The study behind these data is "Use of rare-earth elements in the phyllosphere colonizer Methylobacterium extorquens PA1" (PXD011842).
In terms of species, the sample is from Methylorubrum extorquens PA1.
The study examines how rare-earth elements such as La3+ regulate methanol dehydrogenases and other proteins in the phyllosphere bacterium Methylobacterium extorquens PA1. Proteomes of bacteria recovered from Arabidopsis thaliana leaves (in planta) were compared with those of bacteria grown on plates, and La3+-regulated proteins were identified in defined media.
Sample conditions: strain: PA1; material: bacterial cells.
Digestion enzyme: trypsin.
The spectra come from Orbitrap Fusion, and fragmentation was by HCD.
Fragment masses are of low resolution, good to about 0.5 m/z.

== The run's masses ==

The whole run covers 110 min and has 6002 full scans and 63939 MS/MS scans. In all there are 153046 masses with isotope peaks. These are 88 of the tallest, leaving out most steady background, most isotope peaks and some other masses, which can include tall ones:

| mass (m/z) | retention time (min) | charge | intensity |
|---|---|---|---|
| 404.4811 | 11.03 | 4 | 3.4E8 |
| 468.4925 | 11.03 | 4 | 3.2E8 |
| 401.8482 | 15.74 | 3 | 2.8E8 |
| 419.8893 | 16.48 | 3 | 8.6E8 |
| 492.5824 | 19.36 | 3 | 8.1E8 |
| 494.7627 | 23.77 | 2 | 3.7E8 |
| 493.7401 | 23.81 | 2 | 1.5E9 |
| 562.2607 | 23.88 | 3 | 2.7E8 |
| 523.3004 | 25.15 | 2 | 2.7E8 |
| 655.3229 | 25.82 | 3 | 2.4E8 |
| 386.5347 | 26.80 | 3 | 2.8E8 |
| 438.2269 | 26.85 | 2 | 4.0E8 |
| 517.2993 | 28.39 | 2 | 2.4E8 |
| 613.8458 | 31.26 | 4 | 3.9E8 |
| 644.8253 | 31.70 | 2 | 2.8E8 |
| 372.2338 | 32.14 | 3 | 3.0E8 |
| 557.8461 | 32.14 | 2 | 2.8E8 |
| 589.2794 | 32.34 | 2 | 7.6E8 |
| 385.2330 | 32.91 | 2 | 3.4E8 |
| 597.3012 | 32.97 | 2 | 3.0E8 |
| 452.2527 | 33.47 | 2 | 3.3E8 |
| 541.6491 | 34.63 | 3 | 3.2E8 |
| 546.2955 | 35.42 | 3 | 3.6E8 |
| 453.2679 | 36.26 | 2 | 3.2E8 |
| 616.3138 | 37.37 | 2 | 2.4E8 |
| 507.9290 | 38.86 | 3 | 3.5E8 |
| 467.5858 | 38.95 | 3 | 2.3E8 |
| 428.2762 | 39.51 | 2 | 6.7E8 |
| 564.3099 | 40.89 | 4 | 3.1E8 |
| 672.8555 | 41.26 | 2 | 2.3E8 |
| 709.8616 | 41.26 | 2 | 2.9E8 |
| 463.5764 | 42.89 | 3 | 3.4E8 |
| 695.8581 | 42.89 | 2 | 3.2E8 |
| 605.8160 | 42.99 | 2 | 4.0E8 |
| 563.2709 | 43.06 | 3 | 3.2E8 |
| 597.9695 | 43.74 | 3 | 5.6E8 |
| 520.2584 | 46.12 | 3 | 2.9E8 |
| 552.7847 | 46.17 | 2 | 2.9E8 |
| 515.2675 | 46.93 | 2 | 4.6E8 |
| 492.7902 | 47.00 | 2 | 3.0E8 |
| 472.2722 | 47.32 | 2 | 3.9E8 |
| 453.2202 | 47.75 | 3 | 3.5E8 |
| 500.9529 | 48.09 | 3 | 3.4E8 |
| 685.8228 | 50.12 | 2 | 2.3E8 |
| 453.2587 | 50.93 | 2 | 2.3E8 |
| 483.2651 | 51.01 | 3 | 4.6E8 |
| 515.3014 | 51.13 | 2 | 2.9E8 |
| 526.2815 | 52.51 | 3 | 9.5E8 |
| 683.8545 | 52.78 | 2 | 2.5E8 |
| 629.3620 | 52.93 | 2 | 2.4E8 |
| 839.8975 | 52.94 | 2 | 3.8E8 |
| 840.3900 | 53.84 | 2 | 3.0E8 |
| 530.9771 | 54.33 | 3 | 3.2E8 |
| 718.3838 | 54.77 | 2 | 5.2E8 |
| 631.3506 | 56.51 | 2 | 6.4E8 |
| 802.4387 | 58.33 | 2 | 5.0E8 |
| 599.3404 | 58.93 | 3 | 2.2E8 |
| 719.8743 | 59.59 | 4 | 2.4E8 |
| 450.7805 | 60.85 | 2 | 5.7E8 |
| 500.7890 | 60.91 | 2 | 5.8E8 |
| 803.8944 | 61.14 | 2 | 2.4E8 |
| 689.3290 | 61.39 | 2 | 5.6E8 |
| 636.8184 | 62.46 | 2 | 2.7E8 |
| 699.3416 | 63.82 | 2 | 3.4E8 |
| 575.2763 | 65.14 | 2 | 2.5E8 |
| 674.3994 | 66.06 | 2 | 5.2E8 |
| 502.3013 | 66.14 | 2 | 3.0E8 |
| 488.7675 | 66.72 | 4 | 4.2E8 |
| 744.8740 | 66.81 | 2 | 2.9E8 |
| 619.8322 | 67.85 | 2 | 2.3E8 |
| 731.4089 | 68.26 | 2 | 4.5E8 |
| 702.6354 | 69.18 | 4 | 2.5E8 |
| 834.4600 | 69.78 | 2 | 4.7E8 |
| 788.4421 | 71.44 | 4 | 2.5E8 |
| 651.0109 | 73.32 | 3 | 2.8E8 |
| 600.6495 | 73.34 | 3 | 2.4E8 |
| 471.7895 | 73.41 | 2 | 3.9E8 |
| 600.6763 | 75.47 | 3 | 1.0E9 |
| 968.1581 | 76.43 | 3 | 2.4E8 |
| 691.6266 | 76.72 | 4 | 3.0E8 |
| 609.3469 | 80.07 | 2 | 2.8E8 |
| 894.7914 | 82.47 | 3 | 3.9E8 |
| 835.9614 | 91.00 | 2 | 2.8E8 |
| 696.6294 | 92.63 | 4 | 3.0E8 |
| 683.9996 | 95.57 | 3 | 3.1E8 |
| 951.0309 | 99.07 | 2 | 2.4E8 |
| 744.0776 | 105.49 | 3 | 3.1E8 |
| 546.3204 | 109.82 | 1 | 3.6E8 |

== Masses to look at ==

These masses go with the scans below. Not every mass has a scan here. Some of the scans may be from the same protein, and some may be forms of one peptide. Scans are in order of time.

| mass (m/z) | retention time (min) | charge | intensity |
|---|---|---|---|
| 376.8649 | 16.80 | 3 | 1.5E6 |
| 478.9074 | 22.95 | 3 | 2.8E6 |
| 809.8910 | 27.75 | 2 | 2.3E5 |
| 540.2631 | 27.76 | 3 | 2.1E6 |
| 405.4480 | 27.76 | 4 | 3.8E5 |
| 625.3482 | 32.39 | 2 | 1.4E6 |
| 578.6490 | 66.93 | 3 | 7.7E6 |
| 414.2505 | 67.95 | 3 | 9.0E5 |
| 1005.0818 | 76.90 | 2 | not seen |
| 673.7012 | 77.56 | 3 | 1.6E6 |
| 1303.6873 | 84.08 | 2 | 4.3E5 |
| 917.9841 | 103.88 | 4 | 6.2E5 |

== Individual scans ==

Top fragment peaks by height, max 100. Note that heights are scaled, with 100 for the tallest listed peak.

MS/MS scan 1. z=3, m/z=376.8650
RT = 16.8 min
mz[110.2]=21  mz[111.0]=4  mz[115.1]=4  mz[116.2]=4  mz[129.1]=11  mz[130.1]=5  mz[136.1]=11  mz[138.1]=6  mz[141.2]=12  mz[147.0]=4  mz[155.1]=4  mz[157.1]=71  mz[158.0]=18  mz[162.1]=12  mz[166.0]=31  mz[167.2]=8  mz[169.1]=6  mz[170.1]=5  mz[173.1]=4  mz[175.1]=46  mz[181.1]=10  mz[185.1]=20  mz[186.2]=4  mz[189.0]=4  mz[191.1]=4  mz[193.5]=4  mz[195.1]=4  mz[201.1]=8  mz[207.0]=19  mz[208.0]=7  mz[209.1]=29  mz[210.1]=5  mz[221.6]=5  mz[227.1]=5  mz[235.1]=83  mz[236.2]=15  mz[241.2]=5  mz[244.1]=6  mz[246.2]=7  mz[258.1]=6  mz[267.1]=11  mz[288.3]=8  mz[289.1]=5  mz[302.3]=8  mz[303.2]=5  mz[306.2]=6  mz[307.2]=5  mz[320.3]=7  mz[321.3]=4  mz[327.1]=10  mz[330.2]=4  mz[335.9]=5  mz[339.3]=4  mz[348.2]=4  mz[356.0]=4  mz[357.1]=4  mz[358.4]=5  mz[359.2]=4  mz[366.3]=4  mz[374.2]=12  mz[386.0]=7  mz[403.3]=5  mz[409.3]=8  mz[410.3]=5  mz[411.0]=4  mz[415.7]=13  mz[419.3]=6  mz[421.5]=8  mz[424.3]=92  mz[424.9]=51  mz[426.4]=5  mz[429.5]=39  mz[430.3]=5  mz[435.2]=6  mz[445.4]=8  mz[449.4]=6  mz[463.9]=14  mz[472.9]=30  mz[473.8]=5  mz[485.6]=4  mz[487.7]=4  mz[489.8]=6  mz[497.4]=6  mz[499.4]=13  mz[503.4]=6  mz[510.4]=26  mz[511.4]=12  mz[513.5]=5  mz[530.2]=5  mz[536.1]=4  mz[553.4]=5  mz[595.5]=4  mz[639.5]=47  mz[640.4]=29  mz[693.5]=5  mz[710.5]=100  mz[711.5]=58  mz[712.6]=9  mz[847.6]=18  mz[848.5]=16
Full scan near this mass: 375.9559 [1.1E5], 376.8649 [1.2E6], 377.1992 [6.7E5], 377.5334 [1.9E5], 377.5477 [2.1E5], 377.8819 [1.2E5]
Shortlist:
- LAPHAETYAR, 0.99
Source protein: Decarboxylase, Thiamine pyrophosphate-requiring (TK0001_3364, A0A2N9ARM2, Methylorubrum extorquens)
What each peak is:
| m/z | ion |
|---|---|
| 175.1 | y1 |
| 409.3 | y3 |
| 510.4 | y4 |
| 639.5 | y5 |
| 710.5 | y6 |
| 847.6 | y7 |
| 424.3 | y7 2+ |
| 472.9 | y8 2+ |
| 185.1 | b2 |
| 419.3 | b4 |
| 463.9 | y8-H2O 2+ |
| 499.4 | y9-H2O 2+ |
| 157.1 | a2 or y1-H2O |
| 110.2 | imm. H |
| 136.1 | imm. Y |
| 511.4 | y4 iso1 |
| 711.5 | y6 iso1 |

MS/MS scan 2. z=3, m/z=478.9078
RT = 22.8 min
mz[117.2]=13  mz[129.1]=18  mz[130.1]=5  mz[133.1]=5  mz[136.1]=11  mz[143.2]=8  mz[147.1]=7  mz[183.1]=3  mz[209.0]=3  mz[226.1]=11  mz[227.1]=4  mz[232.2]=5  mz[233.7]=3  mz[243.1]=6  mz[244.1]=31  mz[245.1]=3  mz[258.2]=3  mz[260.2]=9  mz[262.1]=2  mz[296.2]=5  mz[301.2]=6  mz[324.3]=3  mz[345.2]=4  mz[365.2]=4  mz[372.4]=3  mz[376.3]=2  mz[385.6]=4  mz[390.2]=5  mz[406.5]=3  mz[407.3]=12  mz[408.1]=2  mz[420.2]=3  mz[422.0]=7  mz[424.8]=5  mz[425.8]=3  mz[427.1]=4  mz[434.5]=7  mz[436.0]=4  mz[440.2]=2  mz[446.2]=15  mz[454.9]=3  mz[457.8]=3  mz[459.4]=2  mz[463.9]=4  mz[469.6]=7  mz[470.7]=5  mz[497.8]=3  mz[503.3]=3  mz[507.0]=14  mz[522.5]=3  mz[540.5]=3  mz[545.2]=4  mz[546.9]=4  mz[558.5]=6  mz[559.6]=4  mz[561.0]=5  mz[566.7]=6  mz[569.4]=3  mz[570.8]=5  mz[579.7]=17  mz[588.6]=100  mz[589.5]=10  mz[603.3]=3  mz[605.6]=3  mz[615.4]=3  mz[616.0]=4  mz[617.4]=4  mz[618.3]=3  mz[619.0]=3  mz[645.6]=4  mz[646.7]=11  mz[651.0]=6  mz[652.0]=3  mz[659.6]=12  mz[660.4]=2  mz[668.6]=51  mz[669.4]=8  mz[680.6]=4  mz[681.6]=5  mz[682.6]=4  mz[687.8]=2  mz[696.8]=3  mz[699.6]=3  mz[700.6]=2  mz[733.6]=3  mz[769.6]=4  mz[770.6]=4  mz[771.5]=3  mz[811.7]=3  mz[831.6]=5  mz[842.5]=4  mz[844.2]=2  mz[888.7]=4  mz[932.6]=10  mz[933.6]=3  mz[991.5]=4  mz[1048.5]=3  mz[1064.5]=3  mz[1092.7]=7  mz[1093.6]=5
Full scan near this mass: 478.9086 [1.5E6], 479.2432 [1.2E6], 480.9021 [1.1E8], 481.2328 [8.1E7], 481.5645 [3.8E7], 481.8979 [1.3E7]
Shortlist: not identified

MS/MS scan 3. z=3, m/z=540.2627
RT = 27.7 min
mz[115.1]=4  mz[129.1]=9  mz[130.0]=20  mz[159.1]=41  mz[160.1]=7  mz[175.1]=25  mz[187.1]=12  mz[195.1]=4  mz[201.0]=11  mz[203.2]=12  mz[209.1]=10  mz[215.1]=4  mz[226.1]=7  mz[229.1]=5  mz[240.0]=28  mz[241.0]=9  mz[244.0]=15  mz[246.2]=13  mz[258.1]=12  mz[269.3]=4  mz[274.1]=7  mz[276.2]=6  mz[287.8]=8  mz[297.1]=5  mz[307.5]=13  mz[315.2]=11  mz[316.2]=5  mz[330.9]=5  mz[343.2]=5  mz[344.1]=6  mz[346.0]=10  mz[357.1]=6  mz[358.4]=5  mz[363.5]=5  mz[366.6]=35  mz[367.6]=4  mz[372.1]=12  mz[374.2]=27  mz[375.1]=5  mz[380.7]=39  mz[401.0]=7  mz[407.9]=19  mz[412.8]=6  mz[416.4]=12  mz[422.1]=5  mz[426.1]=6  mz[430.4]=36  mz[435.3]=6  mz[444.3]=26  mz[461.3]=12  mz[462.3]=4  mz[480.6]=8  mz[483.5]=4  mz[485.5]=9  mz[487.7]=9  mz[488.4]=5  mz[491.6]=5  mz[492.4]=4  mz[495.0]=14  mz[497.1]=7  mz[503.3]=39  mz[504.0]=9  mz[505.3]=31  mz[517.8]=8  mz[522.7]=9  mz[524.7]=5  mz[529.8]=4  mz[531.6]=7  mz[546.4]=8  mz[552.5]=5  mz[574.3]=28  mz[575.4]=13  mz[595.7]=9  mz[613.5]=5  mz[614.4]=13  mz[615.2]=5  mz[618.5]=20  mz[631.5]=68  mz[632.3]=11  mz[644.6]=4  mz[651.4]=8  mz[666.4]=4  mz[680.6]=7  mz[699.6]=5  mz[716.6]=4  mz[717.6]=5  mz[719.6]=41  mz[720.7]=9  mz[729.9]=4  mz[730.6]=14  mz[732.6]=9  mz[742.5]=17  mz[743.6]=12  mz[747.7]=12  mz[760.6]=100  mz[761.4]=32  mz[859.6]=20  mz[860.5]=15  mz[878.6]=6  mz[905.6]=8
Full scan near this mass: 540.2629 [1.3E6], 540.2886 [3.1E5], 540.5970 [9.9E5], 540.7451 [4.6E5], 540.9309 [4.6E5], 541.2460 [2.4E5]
Shortlist:
- AHHDLWVEQEQAR, 0.99
Source protein: Formate dehydrogenase subunit gamma (BK022_06415, A0A1S1P7W2, Methylorubrum extorquens)
What each peak is:
| m/z | ion |
|---|---|
| 175.1 | y1 |
| 246.2 | y2 |
| 374.2 | y3 |
| 503.3 | y4 |
| 631.5 | y5 |
| 209.1 | b2 |
| 461.3 | b4 |
| 574.3 | b5 |
| 495.0 | b8 2+ |
| 485.5 | y4-H2O |
| 380.7 | y6 2+ or b6 2+ |
| 430.4 | y7 2+ or b7 2+ |
| 614.4 | y5-NH3 or b10-H2O 2+ |
| 742.5 | b6-H2O or y6-H2O |
| 760.6 | y6 or b6 |
| 859.6 | y7 or b7 |
| 159.1 | imm. W |
| 375.1 | y3 iso1 |
| 462.3 | b4 iso1 |
| 575.4 | b5 iso1 |
| 632.3 | y5 iso1 |

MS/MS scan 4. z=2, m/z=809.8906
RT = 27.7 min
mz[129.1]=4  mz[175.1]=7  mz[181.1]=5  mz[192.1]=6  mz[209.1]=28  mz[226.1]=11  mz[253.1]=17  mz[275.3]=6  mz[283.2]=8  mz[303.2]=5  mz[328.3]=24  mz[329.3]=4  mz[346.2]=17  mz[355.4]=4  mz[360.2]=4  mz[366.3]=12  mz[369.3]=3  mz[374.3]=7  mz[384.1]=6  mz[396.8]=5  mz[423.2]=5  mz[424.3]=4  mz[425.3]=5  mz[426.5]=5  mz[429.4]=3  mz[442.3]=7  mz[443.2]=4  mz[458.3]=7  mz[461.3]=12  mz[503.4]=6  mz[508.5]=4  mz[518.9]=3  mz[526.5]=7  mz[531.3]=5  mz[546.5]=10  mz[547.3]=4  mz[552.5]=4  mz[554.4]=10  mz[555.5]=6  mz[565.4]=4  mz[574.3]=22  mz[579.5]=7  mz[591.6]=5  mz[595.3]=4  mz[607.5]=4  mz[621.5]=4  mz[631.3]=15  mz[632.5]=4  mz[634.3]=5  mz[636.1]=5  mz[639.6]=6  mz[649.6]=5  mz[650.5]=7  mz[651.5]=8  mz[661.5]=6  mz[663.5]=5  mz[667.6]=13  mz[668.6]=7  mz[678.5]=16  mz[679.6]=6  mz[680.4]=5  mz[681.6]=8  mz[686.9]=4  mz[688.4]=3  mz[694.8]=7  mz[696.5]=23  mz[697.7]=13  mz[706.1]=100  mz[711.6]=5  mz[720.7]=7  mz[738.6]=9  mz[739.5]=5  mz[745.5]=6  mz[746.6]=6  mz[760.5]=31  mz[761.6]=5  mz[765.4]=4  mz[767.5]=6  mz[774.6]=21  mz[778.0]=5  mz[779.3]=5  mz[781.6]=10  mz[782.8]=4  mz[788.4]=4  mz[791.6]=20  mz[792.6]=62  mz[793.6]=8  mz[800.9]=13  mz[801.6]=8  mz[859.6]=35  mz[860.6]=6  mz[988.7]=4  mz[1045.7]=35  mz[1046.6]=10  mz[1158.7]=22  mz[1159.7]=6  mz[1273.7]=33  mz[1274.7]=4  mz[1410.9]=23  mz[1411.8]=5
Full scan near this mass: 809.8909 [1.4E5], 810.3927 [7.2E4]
Same neutral mass as scan 3, in a different charge state and at about the same time. The peaks in common include that scan's b2, b4, b5, y1, y3, y4 and y5.
Shortlist:
- AHHDLWVEQEQAR, 0.99
Source protein: Formate dehydrogenase subunit gamma (BK022_06415, A0A1S1P7W2, Methylorubrum extorquens)
What each peak is:
| m/z | ion |
|---|---|
| 175.1 | y1 |
| 374.3 | y3 |
| 503.4 | y4 |
| 631.3 | y5 |
| 760.5 | y6 |
| 859.6 | y7 |
| 1045.7 | y8 |
| 1158.7 | y9 |
| 1273.7 | y10 |
| 1410.9 | y11 |
| 706.1 | y11 2+ |
| 774.6 | y12 2+ |
| 209.1 | b2 |
| 346.2 | b3 |
| 461.3 | b4 |
| 574.3 | b5 |
| 988.7 | b8 |
| 328.3 | b3-H2O |
| 546.5 | a5 |
| 800.9 | precursor-H2O 2+ |
| 632.5 | y5 iso1 |
| 761.6 | y6 iso1 |
| 860.6 | y7 iso1 |
| 1046.6 | y8 iso1 |
| 1159.7 | y9 iso1 |
| 1274.7 | y10 iso1 |
| 1411.8 | y11 iso1 |

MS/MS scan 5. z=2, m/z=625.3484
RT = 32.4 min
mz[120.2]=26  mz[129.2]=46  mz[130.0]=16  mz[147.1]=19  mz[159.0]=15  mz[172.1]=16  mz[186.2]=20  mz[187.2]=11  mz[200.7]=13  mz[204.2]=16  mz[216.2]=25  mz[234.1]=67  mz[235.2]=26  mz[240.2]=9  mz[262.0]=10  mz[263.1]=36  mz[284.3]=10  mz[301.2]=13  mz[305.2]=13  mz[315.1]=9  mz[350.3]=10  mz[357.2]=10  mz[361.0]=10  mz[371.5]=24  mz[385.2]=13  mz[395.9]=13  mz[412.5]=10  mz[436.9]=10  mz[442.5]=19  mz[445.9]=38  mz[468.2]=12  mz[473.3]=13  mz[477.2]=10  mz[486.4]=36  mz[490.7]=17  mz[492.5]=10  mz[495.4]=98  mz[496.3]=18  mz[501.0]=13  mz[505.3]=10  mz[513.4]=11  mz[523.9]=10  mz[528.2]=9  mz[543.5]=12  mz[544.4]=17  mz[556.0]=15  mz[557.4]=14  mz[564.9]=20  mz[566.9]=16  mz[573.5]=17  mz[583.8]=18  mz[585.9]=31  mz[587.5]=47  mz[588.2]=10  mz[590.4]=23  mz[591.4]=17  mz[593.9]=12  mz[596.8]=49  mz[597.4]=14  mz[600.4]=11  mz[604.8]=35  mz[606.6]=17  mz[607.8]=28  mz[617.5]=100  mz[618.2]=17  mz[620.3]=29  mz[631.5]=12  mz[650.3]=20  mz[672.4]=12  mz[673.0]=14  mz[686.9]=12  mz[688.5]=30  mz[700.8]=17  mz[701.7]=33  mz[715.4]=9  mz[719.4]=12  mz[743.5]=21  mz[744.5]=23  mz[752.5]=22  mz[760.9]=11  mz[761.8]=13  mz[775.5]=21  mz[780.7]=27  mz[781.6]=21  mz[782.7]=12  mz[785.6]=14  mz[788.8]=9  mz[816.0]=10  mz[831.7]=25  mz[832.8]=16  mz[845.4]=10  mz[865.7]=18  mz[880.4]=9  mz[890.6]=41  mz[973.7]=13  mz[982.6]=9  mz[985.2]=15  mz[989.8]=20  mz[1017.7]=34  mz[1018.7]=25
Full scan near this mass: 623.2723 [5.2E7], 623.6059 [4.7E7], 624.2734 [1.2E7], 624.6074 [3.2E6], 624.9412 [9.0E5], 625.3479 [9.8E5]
Shortlist: no confident match

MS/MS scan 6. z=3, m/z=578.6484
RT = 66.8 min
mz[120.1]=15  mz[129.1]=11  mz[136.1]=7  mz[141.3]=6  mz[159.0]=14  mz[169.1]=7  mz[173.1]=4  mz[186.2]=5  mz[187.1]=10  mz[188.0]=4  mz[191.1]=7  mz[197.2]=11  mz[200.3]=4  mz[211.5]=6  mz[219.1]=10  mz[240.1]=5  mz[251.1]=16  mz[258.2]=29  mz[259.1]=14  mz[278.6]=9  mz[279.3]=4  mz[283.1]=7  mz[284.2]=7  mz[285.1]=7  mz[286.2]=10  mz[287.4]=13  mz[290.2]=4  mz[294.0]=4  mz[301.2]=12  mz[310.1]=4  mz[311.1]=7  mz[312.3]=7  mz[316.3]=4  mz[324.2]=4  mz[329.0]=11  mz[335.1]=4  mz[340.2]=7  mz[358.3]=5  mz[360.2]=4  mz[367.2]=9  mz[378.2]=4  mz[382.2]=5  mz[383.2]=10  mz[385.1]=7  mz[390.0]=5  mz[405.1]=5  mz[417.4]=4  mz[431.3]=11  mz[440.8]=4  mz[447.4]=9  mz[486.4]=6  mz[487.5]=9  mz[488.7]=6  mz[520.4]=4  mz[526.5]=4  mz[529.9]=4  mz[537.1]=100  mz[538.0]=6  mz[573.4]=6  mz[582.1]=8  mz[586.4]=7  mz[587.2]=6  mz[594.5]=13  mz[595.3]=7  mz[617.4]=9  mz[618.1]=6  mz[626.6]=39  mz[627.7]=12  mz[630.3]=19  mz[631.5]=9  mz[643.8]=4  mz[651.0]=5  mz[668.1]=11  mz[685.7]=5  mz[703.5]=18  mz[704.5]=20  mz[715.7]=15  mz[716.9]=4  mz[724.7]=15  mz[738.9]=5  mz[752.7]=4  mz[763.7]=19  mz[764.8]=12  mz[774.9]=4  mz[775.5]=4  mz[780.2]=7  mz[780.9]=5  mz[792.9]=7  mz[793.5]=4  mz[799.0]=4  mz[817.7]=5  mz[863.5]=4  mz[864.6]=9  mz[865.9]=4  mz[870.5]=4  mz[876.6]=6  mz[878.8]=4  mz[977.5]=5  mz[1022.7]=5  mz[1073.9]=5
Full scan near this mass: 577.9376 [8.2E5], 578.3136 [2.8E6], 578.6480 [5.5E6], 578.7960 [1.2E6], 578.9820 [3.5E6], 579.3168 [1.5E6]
Shortlist:
- ADAAFADPVIHPLVAAR, 0.99
Source protein: Decarboxylase, Thiamine pyrophosphate-requiring (TK0001_3364, A0A2N9ARM2, Methylorubrum extorquens)
What each peak is:
| m/z | ion |
|---|---|
| 626.6 | y6 |
| 763.7 | y7 |
| 876.6 | y8 |
| 537.1 | y10 2+ |
| 630.3 | y12 2+ |
| 703.5 | y13 2+ |
| 187.1 | b2 |
| 258.2 | b3 |
| 301.2 | a4 |
| 594.5 | y11 2+ or b12-H2O 2+ |
| 120.1 | imm. F |
| 627.7 | y6 iso1 |
| 764.8 | y7 iso1 |

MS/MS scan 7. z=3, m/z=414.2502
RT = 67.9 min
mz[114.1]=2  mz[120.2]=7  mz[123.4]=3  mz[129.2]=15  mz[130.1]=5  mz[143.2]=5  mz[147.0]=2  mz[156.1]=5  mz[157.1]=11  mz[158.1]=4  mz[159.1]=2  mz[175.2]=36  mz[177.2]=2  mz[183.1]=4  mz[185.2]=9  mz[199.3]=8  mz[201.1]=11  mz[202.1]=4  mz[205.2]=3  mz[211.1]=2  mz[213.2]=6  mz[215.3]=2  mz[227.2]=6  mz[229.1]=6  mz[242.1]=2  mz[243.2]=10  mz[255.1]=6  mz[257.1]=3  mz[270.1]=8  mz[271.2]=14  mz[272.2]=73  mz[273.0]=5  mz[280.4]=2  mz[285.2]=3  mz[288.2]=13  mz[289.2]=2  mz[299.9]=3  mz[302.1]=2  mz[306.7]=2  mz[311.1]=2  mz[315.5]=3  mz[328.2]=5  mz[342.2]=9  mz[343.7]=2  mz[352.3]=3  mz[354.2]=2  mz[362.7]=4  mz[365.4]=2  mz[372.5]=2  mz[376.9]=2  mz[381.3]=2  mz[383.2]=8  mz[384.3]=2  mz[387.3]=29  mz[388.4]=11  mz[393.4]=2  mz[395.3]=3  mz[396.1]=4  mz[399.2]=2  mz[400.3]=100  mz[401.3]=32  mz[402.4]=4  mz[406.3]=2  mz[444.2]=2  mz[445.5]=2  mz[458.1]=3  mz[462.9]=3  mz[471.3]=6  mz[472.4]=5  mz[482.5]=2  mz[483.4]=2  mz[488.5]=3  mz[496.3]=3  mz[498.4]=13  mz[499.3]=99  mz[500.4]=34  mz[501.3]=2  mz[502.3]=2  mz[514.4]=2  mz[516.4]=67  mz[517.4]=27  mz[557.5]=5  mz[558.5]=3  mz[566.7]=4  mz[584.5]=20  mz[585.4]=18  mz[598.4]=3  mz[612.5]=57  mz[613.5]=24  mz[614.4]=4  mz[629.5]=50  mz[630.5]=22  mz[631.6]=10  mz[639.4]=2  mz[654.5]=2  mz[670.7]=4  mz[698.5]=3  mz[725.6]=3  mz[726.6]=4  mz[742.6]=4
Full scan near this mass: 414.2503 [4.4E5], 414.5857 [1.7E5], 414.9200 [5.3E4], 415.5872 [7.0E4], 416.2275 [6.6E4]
Shortlist:
- RGADVLLEVLR, 0.98
Source protein: Decarboxylase, Thiamine pyrophosphate-requiring (TK0001_3364, A0A2N9ARM2, Methylorubrum extorquens)
What each peak is:
| m/z | ion |
|---|---|
| 175.2 | y1 |
| 288.2 | y2 |
| 387.3 | y3 |
| 516.4 | y4 |
| 629.5 | y5 |
| 742.6 | y6 |
| 514.4 | y9 2+ |
| 285.2 | b3 |
| 400.3 | b4 |
| 499.3 | b5 |
| 612.5 | b6 |
| 157.1 | y1-H2O |
| 271.2 | y2-NH3 |
| 498.4 | y4-H2O |
| 383.2 | b4-NH3 |
| 129.2 | a1 |
| 384.3 | b4-NH3 iso1 |
| 401.3 | b4 iso1 |
| 500.4 | b5 iso1 |
| 517.4 | y4 iso1 |
| 613.5 | b6 iso1 |
| 630.5 | y5 iso1 |

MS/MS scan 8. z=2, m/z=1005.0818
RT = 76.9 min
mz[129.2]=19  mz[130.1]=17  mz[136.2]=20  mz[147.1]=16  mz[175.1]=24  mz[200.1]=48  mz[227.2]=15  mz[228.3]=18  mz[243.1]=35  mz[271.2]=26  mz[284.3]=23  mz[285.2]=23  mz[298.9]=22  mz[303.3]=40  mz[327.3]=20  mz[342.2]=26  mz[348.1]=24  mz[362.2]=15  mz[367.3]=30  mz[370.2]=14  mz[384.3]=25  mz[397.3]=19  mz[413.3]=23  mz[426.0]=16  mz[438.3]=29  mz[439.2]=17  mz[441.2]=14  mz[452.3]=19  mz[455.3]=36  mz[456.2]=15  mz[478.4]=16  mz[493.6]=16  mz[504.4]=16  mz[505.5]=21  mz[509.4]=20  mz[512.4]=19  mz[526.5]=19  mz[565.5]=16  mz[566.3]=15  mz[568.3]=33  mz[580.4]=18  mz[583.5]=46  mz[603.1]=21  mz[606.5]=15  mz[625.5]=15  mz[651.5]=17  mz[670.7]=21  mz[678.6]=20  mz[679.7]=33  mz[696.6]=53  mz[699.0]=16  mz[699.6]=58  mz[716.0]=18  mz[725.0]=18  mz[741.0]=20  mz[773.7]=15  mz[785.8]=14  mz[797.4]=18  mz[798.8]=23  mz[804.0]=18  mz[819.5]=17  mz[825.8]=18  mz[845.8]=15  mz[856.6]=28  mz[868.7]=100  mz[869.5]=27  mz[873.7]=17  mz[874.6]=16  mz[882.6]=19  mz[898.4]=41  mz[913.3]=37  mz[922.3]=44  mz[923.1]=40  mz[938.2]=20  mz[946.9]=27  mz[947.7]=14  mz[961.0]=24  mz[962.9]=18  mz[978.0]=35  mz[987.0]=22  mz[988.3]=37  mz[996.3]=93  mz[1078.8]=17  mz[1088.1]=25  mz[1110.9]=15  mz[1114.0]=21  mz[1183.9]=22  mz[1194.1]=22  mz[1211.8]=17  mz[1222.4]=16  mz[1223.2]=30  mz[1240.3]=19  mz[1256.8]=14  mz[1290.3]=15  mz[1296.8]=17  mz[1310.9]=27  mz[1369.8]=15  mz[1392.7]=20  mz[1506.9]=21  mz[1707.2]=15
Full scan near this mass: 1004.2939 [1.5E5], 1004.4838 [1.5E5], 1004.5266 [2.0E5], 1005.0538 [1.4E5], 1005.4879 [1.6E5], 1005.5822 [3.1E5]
Shortlist:
- ALLGPAGAAGRFEVPVSIGVK, 0.99
Source protein: a variant or close relative of Uncharacterized protein (KEC54_03265, A0AAX3WIX1, Methylorubrum extorquens)
What each peak is:
| m/z | ion |
|---|---|
| 147.1 | y1 |
| 303.3 | y3 |
| 699.6 | y7 |
| 798.8 | y8 |
| 856.6 | y18 2+ |
| 913.3 | y19 2+ |
| 452.3 | b5 |
| 580.4 | b7 |
| 651.5 | b8 |
| 1211.8 | b13 |
| 1310.9 | b14 |
| 1506.9 | b16 |
| 1707.2 | b18 |
| 129.2 | y1-H2O |
| 228.3 | y2-H2O |
| 505.5 | b6-H2O |
| 327.3 | a4 |
| 996.3 | precursor-H2O 2+ |

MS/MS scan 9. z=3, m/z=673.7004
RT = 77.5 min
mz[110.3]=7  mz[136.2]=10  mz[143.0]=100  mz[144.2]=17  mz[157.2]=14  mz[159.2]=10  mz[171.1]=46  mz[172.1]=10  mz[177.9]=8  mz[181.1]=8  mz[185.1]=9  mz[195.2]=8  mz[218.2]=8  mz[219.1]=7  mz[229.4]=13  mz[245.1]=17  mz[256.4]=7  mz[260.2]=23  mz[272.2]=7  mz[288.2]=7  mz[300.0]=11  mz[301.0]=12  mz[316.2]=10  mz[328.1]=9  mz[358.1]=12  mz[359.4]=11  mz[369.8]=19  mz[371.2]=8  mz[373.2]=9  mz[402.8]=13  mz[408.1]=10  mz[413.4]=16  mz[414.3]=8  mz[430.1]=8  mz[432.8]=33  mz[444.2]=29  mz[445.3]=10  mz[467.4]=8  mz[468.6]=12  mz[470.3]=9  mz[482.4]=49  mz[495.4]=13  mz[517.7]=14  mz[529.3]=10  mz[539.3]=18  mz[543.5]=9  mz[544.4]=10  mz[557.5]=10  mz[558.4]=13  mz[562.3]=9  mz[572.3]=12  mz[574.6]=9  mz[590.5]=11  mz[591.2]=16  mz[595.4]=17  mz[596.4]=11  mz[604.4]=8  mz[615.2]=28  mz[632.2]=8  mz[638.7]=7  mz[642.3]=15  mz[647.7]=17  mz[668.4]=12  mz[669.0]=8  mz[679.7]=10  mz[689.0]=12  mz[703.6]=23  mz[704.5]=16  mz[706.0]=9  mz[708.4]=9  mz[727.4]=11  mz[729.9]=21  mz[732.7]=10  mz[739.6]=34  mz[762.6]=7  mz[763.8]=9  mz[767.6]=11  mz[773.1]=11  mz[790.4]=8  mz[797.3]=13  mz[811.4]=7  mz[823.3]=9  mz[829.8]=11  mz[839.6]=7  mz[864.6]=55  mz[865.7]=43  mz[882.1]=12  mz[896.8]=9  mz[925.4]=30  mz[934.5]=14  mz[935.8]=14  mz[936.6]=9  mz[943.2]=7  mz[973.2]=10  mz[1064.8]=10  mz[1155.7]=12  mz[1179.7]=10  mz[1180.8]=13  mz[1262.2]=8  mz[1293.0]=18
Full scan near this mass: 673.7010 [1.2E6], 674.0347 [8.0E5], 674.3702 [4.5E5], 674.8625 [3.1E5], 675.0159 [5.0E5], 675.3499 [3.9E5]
Shortlist:
- AVGSDIAIIDEAPATLGHLR, 0.99
Source protein: Decarboxylase, Thiamine pyrophosphate-requiring (TK0001_3364, A0A2N9ARM2, Methylorubrum extorquens)
What each peak is:
| m/z | ion |
|---|---|
| 288.2 | y2 |
| 482.4 | y4 |
| 595.4 | y5 |
| 767.6 | y7 |
| 864.6 | y8 |
| 432.8 | y8 2+ |
| 1064.8 | y10 |
| 1179.7 | y11 |
| 590.5 | y11 2+ |
| 1293.0 | y12 |
| 703.6 | y13 2+ |
| 896.8 | y17 2+ |
| 925.4 | y18 2+ |
| 171.1 | b2 |
| 430.1 | b5 |
| 543.5 | b6 |
| 272.2 | b6 2+ |
| 727.4 | b8 |
| 1155.7 | b12 |
| 157.2 | y1-H2O |
| 143.0 | a2 |
| 110.3 | imm. H |

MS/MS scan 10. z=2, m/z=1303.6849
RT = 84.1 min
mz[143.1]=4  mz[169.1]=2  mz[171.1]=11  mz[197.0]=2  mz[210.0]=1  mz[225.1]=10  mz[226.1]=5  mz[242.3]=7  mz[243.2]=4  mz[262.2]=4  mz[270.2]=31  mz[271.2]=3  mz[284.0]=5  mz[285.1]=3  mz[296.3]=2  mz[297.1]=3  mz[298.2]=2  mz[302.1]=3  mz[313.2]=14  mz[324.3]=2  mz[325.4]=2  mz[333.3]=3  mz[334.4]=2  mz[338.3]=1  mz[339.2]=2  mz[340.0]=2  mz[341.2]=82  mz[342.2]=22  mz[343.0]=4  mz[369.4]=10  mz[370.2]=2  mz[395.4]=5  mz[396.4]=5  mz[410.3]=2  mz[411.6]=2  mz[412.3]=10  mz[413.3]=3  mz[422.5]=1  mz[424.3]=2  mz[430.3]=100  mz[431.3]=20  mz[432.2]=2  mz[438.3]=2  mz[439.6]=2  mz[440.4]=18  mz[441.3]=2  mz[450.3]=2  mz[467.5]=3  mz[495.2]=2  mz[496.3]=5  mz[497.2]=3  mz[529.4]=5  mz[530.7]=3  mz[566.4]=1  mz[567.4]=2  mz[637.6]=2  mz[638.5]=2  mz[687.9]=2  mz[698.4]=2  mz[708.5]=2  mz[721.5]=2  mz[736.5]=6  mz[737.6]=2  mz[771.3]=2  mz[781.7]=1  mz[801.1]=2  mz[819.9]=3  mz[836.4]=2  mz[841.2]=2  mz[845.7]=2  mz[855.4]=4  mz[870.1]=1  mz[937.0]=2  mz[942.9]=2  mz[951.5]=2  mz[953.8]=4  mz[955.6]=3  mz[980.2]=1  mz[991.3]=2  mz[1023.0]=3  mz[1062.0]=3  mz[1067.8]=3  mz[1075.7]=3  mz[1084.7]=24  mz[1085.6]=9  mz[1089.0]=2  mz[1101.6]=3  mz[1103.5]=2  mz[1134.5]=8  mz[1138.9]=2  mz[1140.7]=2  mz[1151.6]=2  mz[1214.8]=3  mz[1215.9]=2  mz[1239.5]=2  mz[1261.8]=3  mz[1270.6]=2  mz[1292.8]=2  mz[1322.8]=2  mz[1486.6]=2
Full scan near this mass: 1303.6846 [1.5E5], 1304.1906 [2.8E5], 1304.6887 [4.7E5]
Shortlist:
- VAVAVPAGAAQGEATVIENDLTVPADK, 0.90
Source protein: Uncharacterized protein (KEC54_03265, A0AAX3WIX1, Methylorubrum extorquens)
What each peak is:
| m/z | ion |
|---|---|
| 262.2 | y2 |
| 333.3 | y3 |
| 430.3 | y4 |
| 529.4 | y5 |
| 1101.6 | y10 |
| 1214.8 | y11 |
| 171.1 | b2 |
| 270.2 | b3 |
| 341.2 | b4 |
| 440.4 | b5 |
| 736.5 | b9 |
| 955.6 | y9-NH3 |
| 143.1 | a2 |
| 242.3 | a3 |
| 313.2 | a4 |
| 412.3 | a5 |
| 708.5 | a9 |
| 431.3 | y4 iso1 |
| 441.3 | b5 iso1 |
| 737.6 | b9 iso1 |
| 1215.9 | y11 iso1 |

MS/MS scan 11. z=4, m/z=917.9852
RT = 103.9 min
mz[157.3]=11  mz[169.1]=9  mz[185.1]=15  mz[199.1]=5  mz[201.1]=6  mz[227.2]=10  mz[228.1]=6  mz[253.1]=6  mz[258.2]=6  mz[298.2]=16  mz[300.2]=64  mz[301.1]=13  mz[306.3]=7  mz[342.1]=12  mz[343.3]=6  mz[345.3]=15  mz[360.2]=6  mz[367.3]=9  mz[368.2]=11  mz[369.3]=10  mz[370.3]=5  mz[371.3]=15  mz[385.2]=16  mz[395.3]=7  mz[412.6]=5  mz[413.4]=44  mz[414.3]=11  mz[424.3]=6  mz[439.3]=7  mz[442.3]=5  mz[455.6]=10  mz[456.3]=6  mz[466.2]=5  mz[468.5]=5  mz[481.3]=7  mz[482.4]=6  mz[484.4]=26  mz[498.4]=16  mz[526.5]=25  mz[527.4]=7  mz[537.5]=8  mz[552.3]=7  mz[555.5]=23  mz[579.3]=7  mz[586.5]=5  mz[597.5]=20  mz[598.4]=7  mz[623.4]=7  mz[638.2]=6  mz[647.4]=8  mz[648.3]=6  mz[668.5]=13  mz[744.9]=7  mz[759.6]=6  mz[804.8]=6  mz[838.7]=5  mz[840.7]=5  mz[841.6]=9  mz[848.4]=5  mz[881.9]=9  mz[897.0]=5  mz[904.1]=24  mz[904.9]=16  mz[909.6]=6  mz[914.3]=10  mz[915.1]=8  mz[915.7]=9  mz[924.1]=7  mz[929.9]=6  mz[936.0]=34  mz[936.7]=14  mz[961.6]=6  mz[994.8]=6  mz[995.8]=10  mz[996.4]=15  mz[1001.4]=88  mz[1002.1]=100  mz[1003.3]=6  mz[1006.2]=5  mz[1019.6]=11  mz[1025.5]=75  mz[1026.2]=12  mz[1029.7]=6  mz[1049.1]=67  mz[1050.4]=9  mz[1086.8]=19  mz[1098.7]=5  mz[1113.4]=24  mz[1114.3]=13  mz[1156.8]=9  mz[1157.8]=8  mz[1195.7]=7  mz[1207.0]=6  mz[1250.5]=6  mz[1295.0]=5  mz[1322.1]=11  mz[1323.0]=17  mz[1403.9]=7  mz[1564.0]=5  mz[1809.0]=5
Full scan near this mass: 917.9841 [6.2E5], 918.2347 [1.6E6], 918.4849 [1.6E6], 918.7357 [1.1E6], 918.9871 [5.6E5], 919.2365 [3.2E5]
Shortlist:
- LADLLAAPVYGSSWPAHIPFPTAHPLWMGNLPTK, 0.90
Source protein: Decarboxylase, Thiamine pyrophosphate-requiring (TK0001_3364, A0A2N9ARM2, Methylorubrum extorquens)
What each peak is:
| m/z | ion |
|---|---|
| 345.3 | y3 |
| 1156.8 | y10 |
| 647.4 | y11 2+ |
| 904.1 | y16 2+ |
| 1113.4 | y20 2+ |
| 1322.1 | y24 2+ |
| 881.9 | y24 3+ |
| 936.0 | y25 3+ |
| 1001.4 | y27 3+ |
| 185.1 | b2 |
| 300.2 | b3 |
| 413.4 | b4 |
| 526.5 | b5 |
| 597.5 | b6 |
| 668.5 | b7 |
| 555.5 | y5-NH3 |
| 395.3 | b4-H2O |
| 157.3 | a2 |
| 498.4 | a5 |
| 414.3 | b4 iso1 |
| 527.4 | b5 iso1 |
| 598.4 | b6 iso1 |
| 1157.8 | y10 iso1 |

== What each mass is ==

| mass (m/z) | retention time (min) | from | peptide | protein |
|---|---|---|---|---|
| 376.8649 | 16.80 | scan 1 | LAPHAETYAR | Decarboxylase, Thiamine pyrophosphate-requiring (A0A2N9ARM2) |
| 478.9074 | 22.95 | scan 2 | no label | - |
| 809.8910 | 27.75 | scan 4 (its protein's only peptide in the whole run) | AHHDLWVEQEQAR | Formate dehydrogenase subunit gamma (A0A1S1P7W2) (rests on one peptide) |
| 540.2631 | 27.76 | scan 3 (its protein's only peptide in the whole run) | AHHDLWVEQEQAR | Formate dehydrogenase subunit gamma (A0A1S1P7W2) (rests on one peptide) |
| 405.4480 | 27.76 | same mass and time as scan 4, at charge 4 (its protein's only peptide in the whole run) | AHHDLWVEQEQAR | Formate dehydrogenase subunit gamma (A0A1S1P7W2) (rests on one peptide) |
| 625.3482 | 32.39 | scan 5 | no label | - |
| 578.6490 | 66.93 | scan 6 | ADAAFADPVIHPLVAAR | Decarboxylase, Thiamine pyrophosphate-requiring (A0A2N9ARM2) |
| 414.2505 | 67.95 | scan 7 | RGADVLLEVLR | Decarboxylase, Thiamine pyrophosphate-requiring (A0A2N9ARM2) |
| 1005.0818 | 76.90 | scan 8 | ALLGPAGAAGRFEVPVSIGVK | a variant or close relative of Uncharacterized protein (A0AAX3WIX1) |
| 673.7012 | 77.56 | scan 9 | AVGSDIAIIDEAPATLGHLR | Decarboxylase, Thiamine pyrophosphate-requiring (A0A2N9ARM2) |
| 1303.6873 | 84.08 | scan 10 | VAVAVPAGAAQGEATVIENDLTVPADK | Uncharacterized protein (A0AAX3WIX1) |
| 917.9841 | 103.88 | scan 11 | LADLLAAPVYGSSWPAHIPFPTAHPLWMGNLPTK | Decarboxylase, Thiamine pyrophosphate-requiring (A0A2N9ARM2) |

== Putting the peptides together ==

- Scans 1, 6, 7, 9 and 11: 5 peptides of Decarboxylase, Thiamine pyrophosphate-requiring (TK0001_3364, A0A2N9ARM2, Methylorubrum extorquens). These scans cover residues 54-64, 273-306, 384-393, 413-429 and 434-453 of its 603 residues.
- Scans 8 and 10: 2 peptides of Uncharacterized protein (KEC54_03265, A0AAX3WIX1, Methylorubrum extorquens) or of its close relatives.